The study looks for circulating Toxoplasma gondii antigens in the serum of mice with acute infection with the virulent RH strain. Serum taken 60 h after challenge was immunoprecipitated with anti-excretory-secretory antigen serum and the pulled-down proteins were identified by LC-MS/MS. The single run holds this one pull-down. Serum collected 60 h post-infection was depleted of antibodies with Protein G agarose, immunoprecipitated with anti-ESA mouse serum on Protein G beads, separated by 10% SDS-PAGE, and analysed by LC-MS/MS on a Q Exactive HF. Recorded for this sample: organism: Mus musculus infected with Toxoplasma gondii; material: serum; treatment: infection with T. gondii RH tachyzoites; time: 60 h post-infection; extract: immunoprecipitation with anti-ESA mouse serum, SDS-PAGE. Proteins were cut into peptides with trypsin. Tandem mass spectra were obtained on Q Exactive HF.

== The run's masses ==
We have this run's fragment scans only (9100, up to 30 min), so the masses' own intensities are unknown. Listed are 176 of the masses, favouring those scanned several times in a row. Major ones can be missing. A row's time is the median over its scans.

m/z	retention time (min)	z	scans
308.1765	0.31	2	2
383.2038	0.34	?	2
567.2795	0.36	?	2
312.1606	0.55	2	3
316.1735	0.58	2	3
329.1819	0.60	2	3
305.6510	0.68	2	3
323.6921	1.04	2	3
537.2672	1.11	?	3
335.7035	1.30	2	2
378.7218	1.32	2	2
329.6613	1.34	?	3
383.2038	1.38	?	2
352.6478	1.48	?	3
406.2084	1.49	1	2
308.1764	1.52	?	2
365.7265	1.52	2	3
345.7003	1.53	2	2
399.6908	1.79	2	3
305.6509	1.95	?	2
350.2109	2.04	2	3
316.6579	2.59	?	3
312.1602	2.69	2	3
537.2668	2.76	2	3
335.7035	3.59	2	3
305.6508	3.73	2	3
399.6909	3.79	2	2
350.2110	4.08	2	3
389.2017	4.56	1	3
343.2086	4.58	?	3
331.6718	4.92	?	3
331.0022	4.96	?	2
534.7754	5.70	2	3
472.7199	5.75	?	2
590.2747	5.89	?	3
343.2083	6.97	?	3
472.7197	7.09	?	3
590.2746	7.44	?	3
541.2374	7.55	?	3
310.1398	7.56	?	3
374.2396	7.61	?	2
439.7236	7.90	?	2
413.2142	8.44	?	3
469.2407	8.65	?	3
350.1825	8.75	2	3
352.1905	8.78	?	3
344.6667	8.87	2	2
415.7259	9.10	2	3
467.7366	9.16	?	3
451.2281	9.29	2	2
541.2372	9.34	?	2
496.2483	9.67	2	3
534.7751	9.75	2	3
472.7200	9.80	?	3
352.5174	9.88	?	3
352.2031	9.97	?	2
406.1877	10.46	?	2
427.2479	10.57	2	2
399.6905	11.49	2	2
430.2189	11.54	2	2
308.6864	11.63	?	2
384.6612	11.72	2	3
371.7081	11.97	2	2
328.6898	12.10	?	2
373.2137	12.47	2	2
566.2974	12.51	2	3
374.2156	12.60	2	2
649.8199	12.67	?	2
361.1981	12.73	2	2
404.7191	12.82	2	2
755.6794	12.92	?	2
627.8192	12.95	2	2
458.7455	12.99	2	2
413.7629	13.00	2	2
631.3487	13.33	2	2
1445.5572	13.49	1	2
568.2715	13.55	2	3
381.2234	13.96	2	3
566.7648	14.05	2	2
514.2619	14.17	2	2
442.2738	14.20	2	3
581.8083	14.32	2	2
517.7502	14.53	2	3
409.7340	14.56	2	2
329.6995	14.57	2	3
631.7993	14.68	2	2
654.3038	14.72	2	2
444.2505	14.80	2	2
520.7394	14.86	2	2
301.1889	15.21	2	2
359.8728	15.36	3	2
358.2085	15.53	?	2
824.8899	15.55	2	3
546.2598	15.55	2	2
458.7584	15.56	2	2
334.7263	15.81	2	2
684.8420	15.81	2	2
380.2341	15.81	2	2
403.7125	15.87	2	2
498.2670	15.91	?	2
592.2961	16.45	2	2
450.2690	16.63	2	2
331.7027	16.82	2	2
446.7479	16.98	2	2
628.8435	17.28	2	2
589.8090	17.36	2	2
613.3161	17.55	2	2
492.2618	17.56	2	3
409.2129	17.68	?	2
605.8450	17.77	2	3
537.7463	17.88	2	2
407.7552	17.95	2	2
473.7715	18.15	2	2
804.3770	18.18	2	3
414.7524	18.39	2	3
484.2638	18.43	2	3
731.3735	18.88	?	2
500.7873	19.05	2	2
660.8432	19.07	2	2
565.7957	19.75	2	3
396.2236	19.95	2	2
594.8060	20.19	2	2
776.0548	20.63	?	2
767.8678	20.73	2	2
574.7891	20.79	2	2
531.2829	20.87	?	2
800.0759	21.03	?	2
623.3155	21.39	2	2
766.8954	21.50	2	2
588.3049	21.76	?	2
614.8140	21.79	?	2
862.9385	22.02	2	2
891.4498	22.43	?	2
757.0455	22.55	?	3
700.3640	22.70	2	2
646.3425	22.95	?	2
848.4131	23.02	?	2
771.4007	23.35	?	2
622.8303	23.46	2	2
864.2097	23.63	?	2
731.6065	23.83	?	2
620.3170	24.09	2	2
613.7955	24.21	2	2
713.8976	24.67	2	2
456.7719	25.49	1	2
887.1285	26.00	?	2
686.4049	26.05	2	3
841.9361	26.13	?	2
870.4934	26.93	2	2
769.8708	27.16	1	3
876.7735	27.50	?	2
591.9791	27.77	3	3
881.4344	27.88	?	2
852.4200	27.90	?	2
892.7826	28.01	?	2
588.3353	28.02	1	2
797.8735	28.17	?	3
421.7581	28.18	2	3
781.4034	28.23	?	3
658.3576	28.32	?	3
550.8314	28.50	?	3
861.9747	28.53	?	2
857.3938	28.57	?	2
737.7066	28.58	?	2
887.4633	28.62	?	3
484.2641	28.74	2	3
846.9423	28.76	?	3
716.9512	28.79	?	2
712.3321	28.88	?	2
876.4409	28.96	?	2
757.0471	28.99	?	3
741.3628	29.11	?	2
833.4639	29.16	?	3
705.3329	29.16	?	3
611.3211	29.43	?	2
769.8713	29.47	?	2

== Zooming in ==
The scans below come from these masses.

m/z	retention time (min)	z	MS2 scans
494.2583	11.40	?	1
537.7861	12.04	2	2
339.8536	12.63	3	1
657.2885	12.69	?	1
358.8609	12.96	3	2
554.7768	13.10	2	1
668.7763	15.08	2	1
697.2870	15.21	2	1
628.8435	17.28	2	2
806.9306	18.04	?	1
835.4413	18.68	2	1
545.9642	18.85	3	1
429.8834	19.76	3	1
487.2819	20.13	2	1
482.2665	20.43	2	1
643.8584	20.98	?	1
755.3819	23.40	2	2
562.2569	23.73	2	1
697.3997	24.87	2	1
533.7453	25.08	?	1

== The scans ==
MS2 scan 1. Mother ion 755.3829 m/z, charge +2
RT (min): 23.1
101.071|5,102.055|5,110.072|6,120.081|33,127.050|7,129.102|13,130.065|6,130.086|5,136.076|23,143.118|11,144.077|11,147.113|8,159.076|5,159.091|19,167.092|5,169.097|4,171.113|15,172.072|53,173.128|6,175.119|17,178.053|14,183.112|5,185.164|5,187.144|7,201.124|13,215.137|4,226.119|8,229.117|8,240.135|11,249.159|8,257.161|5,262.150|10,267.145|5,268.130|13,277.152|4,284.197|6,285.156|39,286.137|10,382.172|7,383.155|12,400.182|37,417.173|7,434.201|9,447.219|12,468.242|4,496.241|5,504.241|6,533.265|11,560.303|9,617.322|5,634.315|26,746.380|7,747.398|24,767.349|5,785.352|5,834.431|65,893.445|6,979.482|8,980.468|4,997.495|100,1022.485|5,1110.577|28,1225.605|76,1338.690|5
What each peak is: 175.119 -> y1, 262.150 -> y2, 434.201 -> y3, 533.265 -> y4, 634.315 -> y5, 747.398 -> y6, 834.431 -> y7, 997.495 -> y8, 1110.577 -> y9, 1225.605 -> y10, 1338.690 -> y11, 172.072 -> b2, 285.156 -> b3, 400.182 -> b4, 417.173 -> y3-NH3, 979.482 -> y8-H2O, 980.468 -> y8-NH3, 267.145 -> b3-H2O, 268.130 -> b3-NH3, 382.172 -> b4-H2O, 383.155 -> b4-NH3, 496.241 -> b5-NH3, 144.077 -> a2, 257.161 -> a3, 746.380 -> precursor-H2O(2+), 143.118 -> internal-GI-CO, 171.113 -> internal-GI, 173.128 -> internal-SL-CO, 183.112 -> internal-SL-H2O, 187.144 -> internal-LT-CO, 201.124 -> internal-SL, 215.137 -> internal-LT, 229.117 -> internal-ID, 249.159 -> internal-IY-CO, 277.152 -> internal-IY, 136.076 -> Y immonium
Best candidate: NGIDIYSLTVD[Carbamidomethyl]SR
Est. probability: 0.90

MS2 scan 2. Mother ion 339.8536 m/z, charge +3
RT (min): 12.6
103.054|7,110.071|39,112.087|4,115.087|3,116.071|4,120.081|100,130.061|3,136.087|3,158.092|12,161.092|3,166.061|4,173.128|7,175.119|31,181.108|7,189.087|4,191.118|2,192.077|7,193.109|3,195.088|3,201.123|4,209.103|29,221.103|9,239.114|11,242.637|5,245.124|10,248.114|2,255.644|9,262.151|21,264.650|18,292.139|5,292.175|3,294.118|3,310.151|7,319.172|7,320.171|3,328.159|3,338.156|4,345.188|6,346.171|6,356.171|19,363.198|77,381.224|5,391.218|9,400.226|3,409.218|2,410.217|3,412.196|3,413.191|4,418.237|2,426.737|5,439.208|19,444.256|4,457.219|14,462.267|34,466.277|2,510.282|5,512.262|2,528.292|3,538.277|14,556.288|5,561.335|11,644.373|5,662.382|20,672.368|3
What each peak is: 175.119 -> y1, 262.151 -> y2, 363.198 -> y3, 462.267 -> y4, 561.335 -> y5, 662.382 -> y6, 400.226 -> y7(2+), 356.171 -> b3, 457.219 -> b4, 556.288 -> b5, 158.092 -> y1-NH3, 245.124 -> y2-NH3, 345.188 -> y3-H2O, 346.171 -> y3-NH3, 444.256 -> y4-H2O, 644.373 -> y6-H2O, 391.218 -> y7-H2O(2+), 426.737 -> y8-H2O(2+), 439.208 -> b4-H2O, 538.277 -> b5-H2O, 191.118 -> a2, 528.292 -> a5, 161.092 -> internal-TS-CO, 173.128 -> internal-TV-CO, 181.108 -> internal-AH-CO, 189.087 -> internal-TS, 201.123 -> internal-TV, 209.103 -> internal-AH, 221.103 -> internal-HT-H2O, 239.114 -> internal-HT, 292.139 -> internal-AHT-H2O, 310.151 -> internal-AHT, 409.218 -> internal-AHTV, 110.071 -> H immonium, 112.087 -> R-NH3 immonium, 120.081 -> F immonium
Best candidate: FAHTVVTSR
Est. probability: 0.99

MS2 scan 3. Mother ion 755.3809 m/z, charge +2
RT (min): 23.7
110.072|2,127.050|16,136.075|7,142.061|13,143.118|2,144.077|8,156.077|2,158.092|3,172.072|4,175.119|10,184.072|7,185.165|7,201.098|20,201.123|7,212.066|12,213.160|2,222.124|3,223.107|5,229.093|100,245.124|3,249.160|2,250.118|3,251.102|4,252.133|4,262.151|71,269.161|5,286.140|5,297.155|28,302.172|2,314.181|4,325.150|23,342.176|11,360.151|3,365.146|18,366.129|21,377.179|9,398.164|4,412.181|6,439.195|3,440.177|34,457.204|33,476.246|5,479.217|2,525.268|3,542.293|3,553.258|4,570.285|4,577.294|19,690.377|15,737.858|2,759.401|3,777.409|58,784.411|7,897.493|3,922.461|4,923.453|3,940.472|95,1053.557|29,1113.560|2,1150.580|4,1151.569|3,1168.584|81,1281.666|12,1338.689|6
What each peak is: 175.119 -> y1, 262.151 -> y2, 377.179 -> y3, 476.246 -> y4, 577.294 -> y5, 690.377 -> y6, 777.409 -> y7, 940.472 -> y8, 1053.557 -> y9, 1168.584 -> y10, 1281.666 -> y11, 1338.689 -> y12, 172.072 -> b1, 229.093 -> b2, 342.176 -> b3, 457.204 -> b4, 570.285 -> b5, 158.092 -> y1-NH3, 245.124 -> y2-NH3, 360.151 -> y3-NH3, 759.401 -> y7-H2O, 922.461 -> y8-H2O, 923.453 -> y8-NH3, 1150.580 -> y10-H2O, 212.066 -> b2-NH3, 325.150 -> b3-NH3, 439.195 -> b4-H2O, 440.177 -> b4-NH3, 553.258 -> b5-NH3, 144.077 -> a1, 201.098 -> a2, 314.181 -> a3, 542.293 -> a5, 201.123 -> internal-SL, 223.107 -> internal-YS-CO, 251.102 -> internal-YS, 286.140 -> internal-GID, 302.172 -> internal-SLT, 479.217 -> internal-DIYS, 136.075 -> Y immonium
Best candidate: [Carbamidomethyl]-NGIDIYSLTVDSR
Est. probability: 0.65

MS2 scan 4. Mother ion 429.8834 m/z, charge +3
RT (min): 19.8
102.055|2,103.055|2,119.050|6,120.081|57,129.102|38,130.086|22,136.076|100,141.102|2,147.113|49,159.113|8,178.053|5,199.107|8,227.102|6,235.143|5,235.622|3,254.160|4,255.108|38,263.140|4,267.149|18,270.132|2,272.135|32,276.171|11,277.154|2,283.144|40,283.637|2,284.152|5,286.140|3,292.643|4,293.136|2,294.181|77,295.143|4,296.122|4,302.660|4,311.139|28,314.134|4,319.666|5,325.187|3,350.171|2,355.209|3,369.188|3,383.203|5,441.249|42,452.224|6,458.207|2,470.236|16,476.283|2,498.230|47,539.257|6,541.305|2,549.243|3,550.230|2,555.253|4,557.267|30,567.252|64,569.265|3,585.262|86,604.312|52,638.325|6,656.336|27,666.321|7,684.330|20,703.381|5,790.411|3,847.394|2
What each peak is: 147.113 -> y1, 294.181 -> y2, 441.249 -> y3, 604.312 -> y4, 302.660 -> y4(2+), 703.381 -> y5, 790.411 -> y6, 272.135 -> b2, 369.188 -> b3, 498.230 -> b4, 585.262 -> b5, 293.136 -> b5(2+), 684.330 -> b6, 847.394 -> b7, 129.102 -> y1-H2O, 130.086 -> y1-NH3, 276.171 -> y2-H2O, 277.154 -> y2-NH3, 255.108 -> b2-NH3, 567.252 -> b5-H2O, 666.321 -> b6-H2O, 470.236 -> a4, 557.267 -> a5, 656.336 -> a6, 199.107 -> internal-PE-CO, 227.102 -> internal-PE, 235.143 -> internal-VY-CO, 254.160 -> internal-RP, 263.140 -> internal-VY, 267.149 -> internal-FF-CO, 283.144 -> internal-YF-CO, 295.143 -> internal-FF, 296.122 -> internal-PES-H2O, 311.139 -> internal-YF, 314.134 -> internal-PES, 350.171 -> internal-SVY, 383.203 -> internal-RPE, 458.207 -> internal-YFF, 102.055 -> E immonium, 120.081 -> F immonium, 136.076 -> Y immonium
Best candidate: DRPESVYFFK
Est. probability: 0.99

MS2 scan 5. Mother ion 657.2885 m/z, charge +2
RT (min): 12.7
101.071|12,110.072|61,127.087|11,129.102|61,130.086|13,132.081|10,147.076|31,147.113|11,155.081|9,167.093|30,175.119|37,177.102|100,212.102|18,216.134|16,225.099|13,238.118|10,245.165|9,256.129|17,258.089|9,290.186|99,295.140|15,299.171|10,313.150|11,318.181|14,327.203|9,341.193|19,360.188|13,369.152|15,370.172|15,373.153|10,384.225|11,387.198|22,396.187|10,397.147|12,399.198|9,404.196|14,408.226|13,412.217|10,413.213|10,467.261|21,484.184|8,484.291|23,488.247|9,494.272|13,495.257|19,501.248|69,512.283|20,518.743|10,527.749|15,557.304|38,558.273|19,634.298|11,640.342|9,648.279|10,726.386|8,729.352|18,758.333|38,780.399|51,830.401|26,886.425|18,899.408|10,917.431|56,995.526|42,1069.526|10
What each peak is: 175.119 -> y1, 387.198 -> y3, 557.304 -> y5, 729.352 -> y7, 830.401 -> y8, 917.431 -> y9, 527.749 -> y10(2+), 397.147 -> b4, 484.184 -> b5, 370.172 -> y3-NH3, 518.743 -> y10-H2O(2+), 369.152 -> a4, 648.279 -> precursor-H2O(2+), 110.072 -> H immonium
Best candidate: DGSHSTGDGIPDR
Est. probability: 0.99

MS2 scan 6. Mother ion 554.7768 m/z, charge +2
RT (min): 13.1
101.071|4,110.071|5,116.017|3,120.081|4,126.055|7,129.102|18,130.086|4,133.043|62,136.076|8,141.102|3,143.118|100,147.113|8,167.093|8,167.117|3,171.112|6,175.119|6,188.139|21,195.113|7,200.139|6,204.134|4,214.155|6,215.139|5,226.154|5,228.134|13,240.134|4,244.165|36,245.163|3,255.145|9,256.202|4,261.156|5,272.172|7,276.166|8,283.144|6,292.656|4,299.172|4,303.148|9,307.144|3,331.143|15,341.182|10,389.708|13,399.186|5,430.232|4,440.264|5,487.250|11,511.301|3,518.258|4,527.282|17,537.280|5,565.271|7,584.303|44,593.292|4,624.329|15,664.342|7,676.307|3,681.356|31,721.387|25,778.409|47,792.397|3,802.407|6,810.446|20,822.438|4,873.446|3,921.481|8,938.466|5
What each peak is: -
Best candidate: no peptide assigned

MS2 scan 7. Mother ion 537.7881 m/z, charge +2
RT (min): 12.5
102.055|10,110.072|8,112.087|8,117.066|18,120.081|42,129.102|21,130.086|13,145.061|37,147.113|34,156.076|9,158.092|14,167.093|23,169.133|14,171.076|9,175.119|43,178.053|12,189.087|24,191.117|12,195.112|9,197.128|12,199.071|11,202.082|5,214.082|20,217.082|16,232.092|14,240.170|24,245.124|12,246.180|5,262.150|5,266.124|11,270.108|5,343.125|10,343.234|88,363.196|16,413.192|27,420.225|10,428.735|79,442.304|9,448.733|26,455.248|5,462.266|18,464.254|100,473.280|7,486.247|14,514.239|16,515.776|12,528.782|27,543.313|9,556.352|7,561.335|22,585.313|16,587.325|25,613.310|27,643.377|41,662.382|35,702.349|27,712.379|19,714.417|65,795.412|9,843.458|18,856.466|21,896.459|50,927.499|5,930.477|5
Compared with scan 2, the neutral mass is about 57.02 Da heavier. Recurring here: that scan's y1, y2, y3, y4, y5 and y6. Shifted by that mass, divided by the ion's charge: scan 2's b3 to 413.192, b4 to 514.239, b5 to 613.310, y7(2+) to 428.735.
What each peak is: 175.119 -> y1, 262.150 -> y2, 363.196 -> y3, 462.266 -> y4, 561.335 -> y5, 662.382 -> y6, 856.466 -> y7, 428.735 -> y7(2+), 927.499 -> y8, 464.254 -> y8(2+), 413.192 -> b3, 514.239 -> b4, 613.310 -> b5, 712.379 -> b6, 158.092 -> y1-NH3, 245.124 -> y2-NH3, 420.225 -> y7-NH3(2+), 455.248 -> y8-H2O(2+), 795.412 -> b7-H2O, 191.117 -> a2, 486.247 -> a4, 585.313 -> a5, 528.782 -> precursor-H2O(2+), 171.076 -> internal-TS-H2O, 189.087 -> internal-TS, 266.124 -> internal-AH[Carbamidomethyl], 110.072 -> H immonium, 112.087 -> R-NH3 immonium, 120.081 -> F immonium
Best candidate: FAH[Carbamidomethyl]TVVTSR
Est. probability: 0.90

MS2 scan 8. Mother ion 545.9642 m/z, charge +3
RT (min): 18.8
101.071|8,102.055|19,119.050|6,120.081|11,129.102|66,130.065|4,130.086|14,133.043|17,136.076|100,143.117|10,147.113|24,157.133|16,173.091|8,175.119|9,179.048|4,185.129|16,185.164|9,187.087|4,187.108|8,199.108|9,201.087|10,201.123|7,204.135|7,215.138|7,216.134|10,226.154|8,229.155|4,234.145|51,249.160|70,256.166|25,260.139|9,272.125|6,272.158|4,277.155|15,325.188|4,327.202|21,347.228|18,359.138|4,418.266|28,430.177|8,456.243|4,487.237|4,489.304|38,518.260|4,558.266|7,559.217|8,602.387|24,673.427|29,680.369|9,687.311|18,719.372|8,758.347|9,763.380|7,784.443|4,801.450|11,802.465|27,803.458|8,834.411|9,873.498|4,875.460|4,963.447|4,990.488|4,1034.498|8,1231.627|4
What each peak is: 147.113 -> y1, 234.145 -> y2, 347.228 -> y3, 418.266 -> y4, 489.304 -> y5, 602.387 -> y6, 673.427 -> y7, 802.465 -> y8, 873.498 -> y9, 1231.627 -> y12, 680.369 -> y13(2+), 277.155 -> b2, 763.380 -> b6, 834.411 -> b7, 1034.498 -> b9, 129.102 -> y1-H2O, 130.086 -> y1-NH3, 216.134 -> y2-H2O, 201.123 -> y4-NH3(2+), 249.160 -> a2, 157.133 -> internal-AL-CO, 173.091 -> internal-AE-CO, 185.129 -> internal-AL, 199.108 -> internal-PT, 201.087 -> internal-AE, 226.154 -> internal-KP, 256.166 -> internal-ALA, 272.125 -> internal-AEA, 327.202 -> internal-KPT, 359.138 -> internal-PTC[Carbamidomethyl], 430.177 -> internal-PTC[Carbamidomethyl]A, 559.217 -> internal-PTC[Carbamidomethyl]AE, 102.055 -> E immonium, 133.043 -> C(cam) immonium, 136.076 -> Y immonium
Best candidate: YIKPTC[Carbamidomethyl]AEALAAISK
Est. probability: 0.99

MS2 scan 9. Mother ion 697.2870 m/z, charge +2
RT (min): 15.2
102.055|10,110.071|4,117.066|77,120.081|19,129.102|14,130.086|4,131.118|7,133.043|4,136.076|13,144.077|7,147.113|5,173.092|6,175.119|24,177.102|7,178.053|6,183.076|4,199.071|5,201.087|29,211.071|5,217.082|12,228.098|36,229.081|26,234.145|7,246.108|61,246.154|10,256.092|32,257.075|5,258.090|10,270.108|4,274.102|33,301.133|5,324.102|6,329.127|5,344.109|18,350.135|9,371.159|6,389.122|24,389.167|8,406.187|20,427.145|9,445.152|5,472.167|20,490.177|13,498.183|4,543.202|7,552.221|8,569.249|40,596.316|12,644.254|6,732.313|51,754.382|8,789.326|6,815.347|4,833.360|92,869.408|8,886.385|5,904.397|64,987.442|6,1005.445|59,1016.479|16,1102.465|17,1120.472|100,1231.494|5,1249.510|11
What each peak is: 175.119 -> y1, 246.154 -> y2, 406.187 -> y3, 569.249 -> y4, 732.313 -> y5, 833.360 -> y6, 904.397 -> y7, 1005.445 -> y8, 1120.472 -> y9, 1249.510 -> y10, 274.102 -> b2, 490.177 -> b4, 552.221 -> y4-NH3, 815.347 -> y6-H2O, 886.385 -> y7-H2O, 987.442 -> y8-H2O, 1102.465 -> y9-H2O, 1231.494 -> y10-H2O, 256.092 -> b2-H2O, 472.167 -> b4-H2O, 543.202 -> b5-H2O, 644.254 -> b6-H2O, 117.066 -> a1, 246.108 -> a2, 173.092 -> internal-TA, 199.071 -> internal-DT-H2O, 217.082 -> internal-DT, 324.102 -> internal-YC[Carbamidomethyl], 389.167 -> internal-DTAT, 102.055 -> E immonium, 133.043 -> C(cam) immonium, 136.076 -> Y immonium
Best candidate: [Carbamidomethyl]-SEDTATYYC[Carbamidomethyl]AR
Est. probability: 0.85

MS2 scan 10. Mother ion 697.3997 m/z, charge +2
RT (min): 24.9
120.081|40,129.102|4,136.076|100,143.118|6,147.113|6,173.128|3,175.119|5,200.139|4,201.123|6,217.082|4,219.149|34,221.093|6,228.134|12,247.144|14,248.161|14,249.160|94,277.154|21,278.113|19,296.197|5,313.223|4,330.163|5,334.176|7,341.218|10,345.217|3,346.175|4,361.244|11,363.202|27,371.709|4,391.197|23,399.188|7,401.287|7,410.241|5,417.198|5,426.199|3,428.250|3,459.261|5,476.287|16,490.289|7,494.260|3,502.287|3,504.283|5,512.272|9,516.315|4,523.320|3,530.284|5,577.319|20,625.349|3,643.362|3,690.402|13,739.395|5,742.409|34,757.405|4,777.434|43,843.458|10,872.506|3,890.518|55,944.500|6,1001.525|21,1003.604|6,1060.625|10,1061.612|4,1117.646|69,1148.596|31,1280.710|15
What each peak is: 147.113 -> y1, 248.161 -> y2, 361.244 -> y3, 490.289 -> y4, 577.319 -> y5, 690.402 -> y6, 777.434 -> y7, 890.518 -> y8, 1003.604 -> y9, 1060.625 -> y10, 1117.646 -> y11, 1280.710 -> y12, 277.154 -> b2, 334.176 -> b3, 391.197 -> b4, 504.283 -> b5, 129.102 -> y1-H2O, 872.506 -> y8-H2O, 249.160 -> a2, 363.202 -> a4, 476.287 -> a5, 173.128 -> internal-LS-CO, 201.123 -> internal-LS, 217.082 -> internal-SE, 221.093 -> internal-YG, 228.134 -> internal-GGI, 278.113 -> internal-YGG, 330.163 -> internal-LSE, 341.218 -> internal-GGIL, 417.198 -> internal-SLSE, 136.076 -> Y immonium
Best candidate: IYGGILSLSEITK
Est. probability: 0.99

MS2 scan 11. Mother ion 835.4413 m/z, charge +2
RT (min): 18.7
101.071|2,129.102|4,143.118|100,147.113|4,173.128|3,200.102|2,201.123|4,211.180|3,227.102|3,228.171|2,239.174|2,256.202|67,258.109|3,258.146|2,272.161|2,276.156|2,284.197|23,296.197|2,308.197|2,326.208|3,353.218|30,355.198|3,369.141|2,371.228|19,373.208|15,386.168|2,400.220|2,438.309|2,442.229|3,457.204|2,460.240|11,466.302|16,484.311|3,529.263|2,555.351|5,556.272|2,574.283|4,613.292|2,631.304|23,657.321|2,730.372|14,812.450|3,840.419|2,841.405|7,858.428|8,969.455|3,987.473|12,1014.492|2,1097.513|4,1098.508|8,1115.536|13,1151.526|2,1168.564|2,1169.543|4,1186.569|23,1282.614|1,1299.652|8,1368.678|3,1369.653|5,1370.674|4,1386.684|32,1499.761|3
What each peak is: 147.113 -> y1, 276.156 -> y2, 373.208 -> y3, 460.240 -> y4, 574.283 -> y5, 631.304 -> y6, 730.372 -> y7, 858.428 -> y8, 987.473 -> y9, 1115.536 -> y10, 1186.569 -> y11, 1299.652 -> y12, 1386.684 -> y13, 1499.761 -> y14, 284.197 -> b2, 371.228 -> b3, 484.311 -> b4, 555.351 -> b5, 812.450 -> b7, 129.102 -> y1-H2O, 258.146 -> y2-H2O, 355.198 -> y3-H2O, 442.229 -> y4-H2O, 556.272 -> y5-H2O, 613.292 -> y6-H2O, 840.419 -> y8-H2O, 841.405 -> y8-NH3, 969.455 -> y9-H2O, 1097.513 -> y10-H2O, 1098.508 -> y10-NH3, 1168.564 -> y11-H2O, 1169.543 -> y11-NH3, 1282.614 -> y12-NH3, 1368.678 -> y13-H2O, 1369.653 -> y13-NH3, 353.218 -> b3-H2O, 466.302 -> b4-H2O, 143.118 -> a1, 256.202 -> a2, 173.128 -> internal-LS-CO, 200.102 -> internal-AQ, 201.123 -> internal-LS, 227.102 -> internal-PE, 258.109 -> internal-QE, 272.161 -> internal-SLA, 386.168 -> internal-QEQ, 400.220 -> internal-SLAQ, 457.204 -> internal-AQEQ, 101.071 -> Q immonium
Best candidate: [Carbamidomethyl]-ILSLAQEQVGNSPEK
Est. probability: 0.70

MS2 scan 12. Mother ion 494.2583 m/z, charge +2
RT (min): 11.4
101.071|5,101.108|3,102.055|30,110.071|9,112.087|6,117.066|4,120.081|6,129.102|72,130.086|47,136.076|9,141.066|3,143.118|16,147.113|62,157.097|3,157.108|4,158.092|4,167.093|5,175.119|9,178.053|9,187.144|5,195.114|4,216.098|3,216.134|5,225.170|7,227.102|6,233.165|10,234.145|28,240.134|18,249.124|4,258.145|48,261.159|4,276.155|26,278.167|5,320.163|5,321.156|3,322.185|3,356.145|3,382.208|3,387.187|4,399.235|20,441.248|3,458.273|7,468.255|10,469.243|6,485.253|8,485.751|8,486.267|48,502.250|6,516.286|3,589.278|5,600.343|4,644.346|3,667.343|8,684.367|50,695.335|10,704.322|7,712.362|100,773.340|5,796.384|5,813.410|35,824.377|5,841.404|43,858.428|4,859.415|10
What each peak is: 147.113 -> y1, 276.155 -> y2, 502.250 -> y4, 589.278 -> y5, 399.235 -> b3, 486.267 -> b4, 712.362 -> b6, 841.404 -> b7, 129.102 -> y1-H2O, 130.086 -> y1-NH3, 258.145 -> y2-H2O, 387.187 -> y3-H2O, 382.208 -> b3-NH3, 468.255 -> b4-H2O, 469.243 -> b4-NH3, 695.335 -> b6-NH3, 824.377 -> b7-NH3, 458.273 -> a4, 684.367 -> a6, 813.410 -> a7, 485.253 -> precursor-H2O(2+), 227.102 -> internal-PE, 356.145 -> internal-PEE, 101.108 -> K immonium, 102.055 -> E immonium, 112.087 -> R-NH3 immonium, 485.751 -> precursor-H2O(2+)+i
Best candidate: RIESPEEK
Est. probability: 0.95

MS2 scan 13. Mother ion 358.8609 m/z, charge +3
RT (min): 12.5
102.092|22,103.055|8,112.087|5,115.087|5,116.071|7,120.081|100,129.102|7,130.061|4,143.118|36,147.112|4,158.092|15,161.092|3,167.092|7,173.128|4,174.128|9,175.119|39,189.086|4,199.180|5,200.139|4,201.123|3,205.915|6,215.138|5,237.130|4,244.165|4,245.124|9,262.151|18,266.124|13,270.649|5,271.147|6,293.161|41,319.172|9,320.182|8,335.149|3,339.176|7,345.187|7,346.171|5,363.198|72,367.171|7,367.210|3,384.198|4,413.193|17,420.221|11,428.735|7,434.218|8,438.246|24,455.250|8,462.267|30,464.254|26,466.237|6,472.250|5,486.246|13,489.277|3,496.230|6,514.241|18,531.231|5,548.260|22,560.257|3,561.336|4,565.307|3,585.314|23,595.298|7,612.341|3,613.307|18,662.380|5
Same neutral mass as scan 7, at another charge and at about the same time. Shared peaks include that scan's y1, y2, y3, y4, y5, y6, y7(2+) and y8(2+).
What each peak is: 175.119 -> y1, 262.151 -> y2, 363.198 -> y3, 462.267 -> y4, 561.336 -> y5, 662.380 -> y6, 428.735 -> y7(2+), 464.254 -> y8(2+), 413.193 -> b3, 514.241 -> b4, 613.307 -> b5, 158.092 -> y1-NH3, 245.124 -> y2-NH3, 345.187 -> y3-H2O, 346.171 -> y3-NH3, 420.221 -> y7-NH3(2+), 455.250 -> y8-H2O(2+), 496.230 -> b4-H2O, 595.298 -> b5-H2O, 486.246 -> a4, 585.314 -> a5, 161.092 -> internal-TS-CO, 173.128 -> internal-TV-CO, 189.086 -> internal-TS, 201.123 -> internal-TV, 266.124 -> internal-AH[Carbamidomethyl], 367.171 -> internal-AH[Carbamidomethyl]T, 466.237 -> internal-AH[Carbamidomethyl]TV, 112.087 -> R-NH3 immonium, 120.081 -> F immonium
Best candidate: FAH[Carbamidomethyl]TVVTSR
Est. probability: 0.90

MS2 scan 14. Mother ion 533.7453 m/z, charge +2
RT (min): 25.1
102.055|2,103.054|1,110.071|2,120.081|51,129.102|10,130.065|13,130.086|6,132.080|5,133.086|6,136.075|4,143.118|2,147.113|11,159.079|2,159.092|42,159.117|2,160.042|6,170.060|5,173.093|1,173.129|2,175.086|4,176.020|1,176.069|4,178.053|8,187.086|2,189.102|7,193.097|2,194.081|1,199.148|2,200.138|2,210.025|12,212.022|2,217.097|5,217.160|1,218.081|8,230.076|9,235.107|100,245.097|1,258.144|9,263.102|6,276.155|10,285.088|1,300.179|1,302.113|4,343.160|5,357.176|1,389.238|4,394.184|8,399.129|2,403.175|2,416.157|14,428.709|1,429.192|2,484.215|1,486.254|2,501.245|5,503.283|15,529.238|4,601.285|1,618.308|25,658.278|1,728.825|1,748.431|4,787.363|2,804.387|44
What each peak is: 147.113 -> y1, 276.155 -> y2, 389.238 -> y3, 503.283 -> y4, 618.308 -> y5, 804.387 -> y6, 263.102 -> b2, 129.102 -> y1-H2O, 130.086 -> y1-NH3, 258.144 -> y2-H2O, 486.254 -> y4-NH3, 601.285 -> y5-NH3, 787.363 -> y6-NH3, 394.184 -> y6-NH3(2+), 235.107 -> a2, 230.076 -> internal-DN, 302.113 -> internal-WD, 343.160 -> internal-DNL, 357.176 -> internal-NLE, 416.157 -> internal-WDN, 529.238 -> internal-WDNL, 102.055 -> E immonium, 120.081 -> F immonium, 159.092 -> W immonium
Best candidate: DFWDNLEK
Est. probability: 0.99

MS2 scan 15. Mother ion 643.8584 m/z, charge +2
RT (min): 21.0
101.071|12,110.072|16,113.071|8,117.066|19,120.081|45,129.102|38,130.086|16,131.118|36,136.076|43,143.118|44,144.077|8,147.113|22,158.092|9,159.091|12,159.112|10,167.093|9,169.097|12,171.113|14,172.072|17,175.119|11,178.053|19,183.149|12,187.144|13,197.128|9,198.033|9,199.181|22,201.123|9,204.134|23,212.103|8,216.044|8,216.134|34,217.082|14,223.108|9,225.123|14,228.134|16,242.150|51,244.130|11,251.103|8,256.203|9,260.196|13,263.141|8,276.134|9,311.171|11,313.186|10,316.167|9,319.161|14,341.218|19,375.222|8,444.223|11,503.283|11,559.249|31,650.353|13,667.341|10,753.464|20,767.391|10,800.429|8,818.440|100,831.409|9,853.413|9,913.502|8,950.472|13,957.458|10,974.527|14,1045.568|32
What each peak is: 147.113 -> y1, 260.196 -> y2, 375.222 -> y3, 503.283 -> y4, 650.353 -> y5, 818.440 -> y7, 974.527 -> y9, 1045.568 -> y10, 242.150 -> b2, 313.186 -> b3, 129.102 -> y1-H2O, 130.086 -> y1-NH3, 800.429 -> y7-H2O, 225.123 -> b2-NH3, 228.134 -> internal-AGV, 316.167 -> internal-PAF, 444.223 -> internal-PAFQ, 559.249 -> internal-PAFQD, 101.071 -> Q immonium, 120.081 -> F immonium
Best candidate: LQAGVPAFQDLK
Est. probability: 0.99

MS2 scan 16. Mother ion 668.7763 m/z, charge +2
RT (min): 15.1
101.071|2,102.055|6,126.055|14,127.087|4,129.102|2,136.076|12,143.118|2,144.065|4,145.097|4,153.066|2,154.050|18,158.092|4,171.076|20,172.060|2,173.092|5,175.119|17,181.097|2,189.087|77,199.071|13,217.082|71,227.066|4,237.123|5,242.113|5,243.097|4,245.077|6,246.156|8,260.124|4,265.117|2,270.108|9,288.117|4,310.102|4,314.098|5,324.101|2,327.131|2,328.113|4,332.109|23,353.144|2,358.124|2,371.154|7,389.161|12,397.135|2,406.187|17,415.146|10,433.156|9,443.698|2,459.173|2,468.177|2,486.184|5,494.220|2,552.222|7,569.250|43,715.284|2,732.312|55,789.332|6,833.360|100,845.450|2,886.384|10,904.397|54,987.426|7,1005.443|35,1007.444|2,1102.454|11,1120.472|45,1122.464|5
Relative to scan 9, this peptide measures about 57.02 Da lighter. Recurring here: scan 9's y2, y3, y4, y5, y6, y7, y8 and y9. Shifted by that mass: scan 9's b2 to 217.082, b4 to 433.156.
What each peak is: 175.119 -> y1, 246.156 -> y2, 406.187 -> y3, 569.250 -> y4, 732.312 -> y5, 833.360 -> y6, 904.397 -> y7, 1005.443 -> y8, 1120.472 -> y9, 217.082 -> b2, 332.109 -> b3, 433.156 -> b4, 158.092 -> y1-NH3, 389.161 -> y3-NH3, 552.222 -> y4-NH3, 715.284 -> y5-NH3, 886.384 -> y7-H2O, 443.698 -> y7-H2O(2+), 987.426 -> y8-H2O, 494.220 -> y8-H2O(2+), 1102.454 -> y9-H2O, 199.071 -> b2-H2O, 314.098 -> b3-H2O, 415.146 -> b4-H2O, 486.184 -> b5-H2O, 189.087 -> a2, 145.097 -> internal-TA-CO, 173.092 -> internal-TA, 227.066 -> internal-ED-H2O, 237.123 -> internal-TY-CO, 245.077 -> internal-ED, 265.117 -> internal-TY, 270.108 -> internal-DTA-H2O, 288.117 -> internal-DTA, 324.101 -> internal-YC[Carbamidomethyl], 327.131 -> internal-YY, 102.055 -> E immonium, 136.076 -> Y immonium
Best candidate: SEDTATYYC[Carbamidomethyl]AR
Est. probability: 0.99

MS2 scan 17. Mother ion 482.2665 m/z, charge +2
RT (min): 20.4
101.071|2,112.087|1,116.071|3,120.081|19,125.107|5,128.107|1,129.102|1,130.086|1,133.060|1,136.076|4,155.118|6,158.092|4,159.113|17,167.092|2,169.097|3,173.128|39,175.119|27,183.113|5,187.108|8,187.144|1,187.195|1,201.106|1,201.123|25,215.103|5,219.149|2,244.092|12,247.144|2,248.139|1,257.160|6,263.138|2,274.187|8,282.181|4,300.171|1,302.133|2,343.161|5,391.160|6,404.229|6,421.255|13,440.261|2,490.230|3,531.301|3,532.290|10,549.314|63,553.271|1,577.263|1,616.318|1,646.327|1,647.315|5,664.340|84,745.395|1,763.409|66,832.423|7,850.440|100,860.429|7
What each peak is: 175.119 -> y1, 274.187 -> y2, 421.255 -> y3, 549.314 -> y4, 664.340 -> y5, 763.409 -> y6, 850.440 -> y7, 201.123 -> b2, 158.092 -> y1-NH3, 257.160 -> y2-NH3, 404.229 -> y3-NH3, 531.301 -> y4-H2O, 532.290 -> y4-NH3, 646.327 -> y5-H2O, 647.315 -> y5-NH3, 745.395 -> y6-H2O, 832.423 -> y7-H2O, 183.113 -> b2-H2O, 282.181 -> b3-H2O, 173.128 -> a2, 159.113 -> internal-SV-CO, 169.097 -> internal-SV-H2O, 187.108 -> internal-SV, 215.103 -> internal-VD, 219.149 -> internal-FV-CO, 244.092 -> internal-DQ, 247.144 -> internal-FV, 302.133 -> internal-SVD, 343.161 -> internal-VDQ, 391.160 -> internal-DQF, 490.230 -> internal-VDQF, 101.071 -> Q immonium, 112.087 -> R-NH3 immonium, 120.081 -> F immonium
Best candidate: LSVDQFVR
Est. probability: 0.99

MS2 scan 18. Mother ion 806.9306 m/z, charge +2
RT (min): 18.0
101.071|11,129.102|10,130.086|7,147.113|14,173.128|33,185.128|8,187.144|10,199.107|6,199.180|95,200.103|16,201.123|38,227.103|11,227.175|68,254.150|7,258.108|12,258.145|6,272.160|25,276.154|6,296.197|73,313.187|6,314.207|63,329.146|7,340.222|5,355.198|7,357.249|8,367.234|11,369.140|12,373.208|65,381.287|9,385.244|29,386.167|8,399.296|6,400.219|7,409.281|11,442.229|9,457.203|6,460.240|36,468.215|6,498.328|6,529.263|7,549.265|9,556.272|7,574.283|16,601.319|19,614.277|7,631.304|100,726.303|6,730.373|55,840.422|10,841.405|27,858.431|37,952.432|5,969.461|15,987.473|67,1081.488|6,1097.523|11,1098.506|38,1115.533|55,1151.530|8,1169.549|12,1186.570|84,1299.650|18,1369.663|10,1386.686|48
What each peak is: 147.113 -> y1, 276.154 -> y2, 373.208 -> y3, 460.240 -> y4, 574.283 -> y5, 631.304 -> y6, 730.373 -> y7, 858.431 -> y8, 987.473 -> y9, 1115.533 -> y10, 1186.570 -> y11, 1299.650 -> y12, 1386.686 -> y13, 227.175 -> b2, 314.207 -> b3, 498.328 -> b5, 129.102 -> y1-H2O, 130.086 -> y1-NH3, 258.145 -> y2-H2O, 355.198 -> y3-H2O, 442.229 -> y4-H2O, 556.272 -> y5-H2O, 614.277 -> y6-NH3, 840.422 -> y8-H2O, 841.405 -> y8-NH3, 969.461 -> y9-H2O, 1097.523 -> y10-H2O, 1098.506 -> y10-NH3, 549.265 -> y10-H2O(2+), 1169.549 -> y11-NH3, 1369.663 -> y13-NH3, 296.197 -> b3-H2O, 409.281 -> b4-H2O, 199.180 -> a2, 173.128 -> internal-LS-CO, 185.128 -> internal-LA, 199.107 -> internal-PE-CO, 200.103 -> internal-AQ, 201.123 -> internal-LS, 227.103 -> internal-PE, 254.150 -> internal-SLA-H2O, 258.108 -> internal-QE, 272.160 -> internal-SLA, 313.187 -> internal-LAQ, 329.146 -> internal-AQE, 385.244 -> internal-LSLA, 386.167 -> internal-QEQ, 400.219 -> internal-SLAQ, 457.203 -> internal-AQEQ, 101.071 -> Q immonium
Best candidate: ILSLAQEQVGNSPEK
Est. probability: 0.99

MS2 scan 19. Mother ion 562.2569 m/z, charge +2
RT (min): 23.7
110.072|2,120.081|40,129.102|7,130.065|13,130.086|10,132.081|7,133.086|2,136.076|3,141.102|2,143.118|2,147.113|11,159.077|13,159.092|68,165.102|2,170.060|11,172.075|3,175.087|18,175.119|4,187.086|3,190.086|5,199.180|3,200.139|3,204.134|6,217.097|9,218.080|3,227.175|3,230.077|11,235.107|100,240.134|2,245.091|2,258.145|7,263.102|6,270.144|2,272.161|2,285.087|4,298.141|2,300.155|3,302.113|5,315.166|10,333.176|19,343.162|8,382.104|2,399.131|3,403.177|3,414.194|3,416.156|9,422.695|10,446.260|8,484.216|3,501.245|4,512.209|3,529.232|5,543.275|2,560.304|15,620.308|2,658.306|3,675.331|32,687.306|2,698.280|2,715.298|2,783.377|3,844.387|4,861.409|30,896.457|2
Relative to scan 14, this peptide measures about 57.02 Da heavier. Shared peaks include that scan's b2 and y1. Moved by the same mass: that scan's y2 to 333.176, y3 to 446.260, y4 to 560.304, y5 to 675.331, y6 to 861.409.
What each peak is: 147.113 -> y1, 333.176 -> y2, 446.260 -> y3, 560.304 -> y4, 675.331 -> y5, 861.409 -> y6, 263.102 -> b2, 129.102 -> y1-H2O, 130.086 -> y1-NH3, 315.166 -> y2-H2O, 543.275 -> y4-NH3, 658.306 -> y5-NH3, 844.387 -> y6-NH3, 422.695 -> y6-NH3(2+), 245.091 -> b2-H2O, 235.107 -> a2, 230.077 -> internal-DN, 272.161 -> internal-LE[Carbamidomethyl]-CO, 300.155 -> internal-LE[Carbamidomethyl], 302.113 -> internal-WD, 343.162 -> internal-DNL, 416.156 -> internal-WDN, 120.081 -> F immonium, 159.092 -> W immonium
Best candidate: DFWDNLE[Carbamidomethyl]K
Est. probability: 0.75

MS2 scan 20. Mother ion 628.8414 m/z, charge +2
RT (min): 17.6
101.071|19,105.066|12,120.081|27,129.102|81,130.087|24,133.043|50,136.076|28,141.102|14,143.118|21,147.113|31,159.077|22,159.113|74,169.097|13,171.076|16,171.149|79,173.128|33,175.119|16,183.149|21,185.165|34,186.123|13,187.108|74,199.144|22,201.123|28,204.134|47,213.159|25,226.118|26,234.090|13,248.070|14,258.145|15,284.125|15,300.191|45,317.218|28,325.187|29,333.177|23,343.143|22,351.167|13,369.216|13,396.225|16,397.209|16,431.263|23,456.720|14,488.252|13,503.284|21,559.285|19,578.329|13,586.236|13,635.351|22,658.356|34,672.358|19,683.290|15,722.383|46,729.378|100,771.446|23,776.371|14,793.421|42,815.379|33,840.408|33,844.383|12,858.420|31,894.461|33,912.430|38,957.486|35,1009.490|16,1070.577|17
What each peak is: 147.113 -> y1, 333.177 -> y2, 503.284 -> y4, 729.378 -> y6, 858.420 -> y7, 957.486 -> y8, 1070.577 -> y9, 187.108 -> b2, 300.191 -> b3, 129.102 -> y1-H2O, 130.087 -> y1-NH3, 840.408 -> y7-H2O, 169.097 -> b2-H2O, 159.113 -> a2, 284.125 -> internal-PEG, 397.209 -> internal-PEGI
Best candidate: SVIVEPEGIE[Carbamidomethyl]K
Est. probability: 0.70

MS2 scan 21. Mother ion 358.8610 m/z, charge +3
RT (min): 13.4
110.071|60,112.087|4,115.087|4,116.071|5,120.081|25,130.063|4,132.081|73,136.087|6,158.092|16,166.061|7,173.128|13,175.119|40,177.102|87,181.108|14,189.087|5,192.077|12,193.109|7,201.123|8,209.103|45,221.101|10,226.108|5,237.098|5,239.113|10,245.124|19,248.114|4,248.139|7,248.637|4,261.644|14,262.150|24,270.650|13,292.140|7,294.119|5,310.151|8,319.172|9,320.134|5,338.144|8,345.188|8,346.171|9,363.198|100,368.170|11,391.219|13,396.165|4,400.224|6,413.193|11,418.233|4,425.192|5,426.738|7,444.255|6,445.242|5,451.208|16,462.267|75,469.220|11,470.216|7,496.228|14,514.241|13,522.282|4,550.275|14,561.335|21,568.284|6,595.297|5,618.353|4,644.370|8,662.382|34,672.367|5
The same precursor as scan 13. A modification may sit on another residue here, which would move the fragments between the two sites. The peaks in common include that scan's b3, b4, y1, y2, y3, y4, y5 and y6.
What each peak is: 175.119 -> y1, 262.150 -> y2, 363.198 -> y3, 462.267 -> y4, 561.335 -> y5, 662.382 -> y6, 400.224 -> y7(2+), 413.193 -> b3, 514.241 -> b4, 158.092 -> y1-NH3, 245.124 -> y2-NH3, 345.188 -> y3-H2O, 346.171 -> y3-NH3, 444.255 -> y4-H2O, 445.242 -> y4-NH3, 644.370 -> y6-H2O, 391.219 -> y7-H2O(2+), 426.738 -> y8-H2O(2+), 496.228 -> b4-H2O, 595.297 -> b5-H2O, 177.102 -> a1, 248.139 -> a2, 173.128 -> internal-TV-CO, 181.108 -> internal-AH-CO, 189.087 -> internal-TS, 201.123 -> internal-TV, 209.103 -> internal-AH, 221.101 -> internal-HT-H2O, 239.113 -> internal-HT, 292.140 -> internal-AHT-H2O, 310.151 -> internal-AHT, 110.071 -> H immonium, 112.087 -> R-NH3 immonium, 120.081 -> F immonium
Best candidate: [Carbamidomethyl]-FAHTVVTSR
Est. probability: 0.70

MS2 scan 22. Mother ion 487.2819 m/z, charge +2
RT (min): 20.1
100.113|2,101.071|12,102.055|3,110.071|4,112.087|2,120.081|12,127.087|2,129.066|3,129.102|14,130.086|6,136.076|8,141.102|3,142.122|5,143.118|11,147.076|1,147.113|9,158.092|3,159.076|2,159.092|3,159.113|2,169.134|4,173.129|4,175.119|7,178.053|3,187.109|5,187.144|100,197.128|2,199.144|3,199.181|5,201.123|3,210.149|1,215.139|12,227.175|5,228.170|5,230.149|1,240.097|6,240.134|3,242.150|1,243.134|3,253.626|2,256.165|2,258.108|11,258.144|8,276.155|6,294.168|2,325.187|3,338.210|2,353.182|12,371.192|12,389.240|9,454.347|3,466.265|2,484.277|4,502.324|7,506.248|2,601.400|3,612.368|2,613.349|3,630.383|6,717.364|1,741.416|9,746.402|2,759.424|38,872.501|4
What each peak is: 147.113 -> y1, 276.155 -> y2, 389.240 -> y3, 502.324 -> y4, 759.424 -> y6, 872.501 -> y7, 215.139 -> b2, 129.102 -> y1-H2O, 130.086 -> y1-NH3, 258.144 -> y2-H2O, 613.349 -> y5-H2O, 741.416 -> y6-H2O, 197.128 -> b2-H2O, 325.187 -> b3-H2O, 187.144 -> a2, 199.181 -> internal-IL-CO, 227.175 -> internal-IL, 240.097 -> internal-QE-H2O, 242.150 -> internal-LQ, 243.134 -> internal-EI, 258.108 -> internal-QE, 353.182 -> internal-LQE-H2O, 371.192 -> internal-LQE, 484.277 -> internal-LQEI, 101.071 -> Q immonium, 102.055 -> E immonium
Best candidate: TLQEILEK
Est. probability: 0.90
Not ruled out: TLEQILEK - 0.05
The order of two neighbouring residues is in doubt.

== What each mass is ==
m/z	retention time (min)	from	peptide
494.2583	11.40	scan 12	RIESPEEK
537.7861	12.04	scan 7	FAH[Carbamidomethyl]TVVTSR
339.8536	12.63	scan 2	FAHTVVTSR
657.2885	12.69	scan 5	DGSHSTGDGIPDR
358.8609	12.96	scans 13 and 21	FAH[Carbamidomethyl]TVVTSR
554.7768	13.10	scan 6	unlabelled
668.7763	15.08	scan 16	SEDTATYYC[Carbamidomethyl]AR
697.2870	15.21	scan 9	[Carbamidomethyl]-SEDTATYYC[Carbamidomethyl]AR
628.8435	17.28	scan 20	SVIVEPEGIE[Carbamidomethyl]K (uncertain)
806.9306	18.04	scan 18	ILSLAQEQVGNSPEK
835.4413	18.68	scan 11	[Carbamidomethyl]-ILSLAQEQVGNSPEK (uncertain)
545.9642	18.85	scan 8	YIKPTC[Carbamidomethyl]AEALAAISK
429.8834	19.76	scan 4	DRPESVYFFK
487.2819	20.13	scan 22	TLQEILEK
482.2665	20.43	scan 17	LSVDQFVR
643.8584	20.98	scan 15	LQAGVPAFQDLK
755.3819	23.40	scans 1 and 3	NGIDIYSLTVD[Carbamidomethyl]SR
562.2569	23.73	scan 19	DFWDNLE[Carbamidomethyl]K (uncertain)
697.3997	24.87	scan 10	IYGGILSLSEITK
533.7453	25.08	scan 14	DFWDNLEK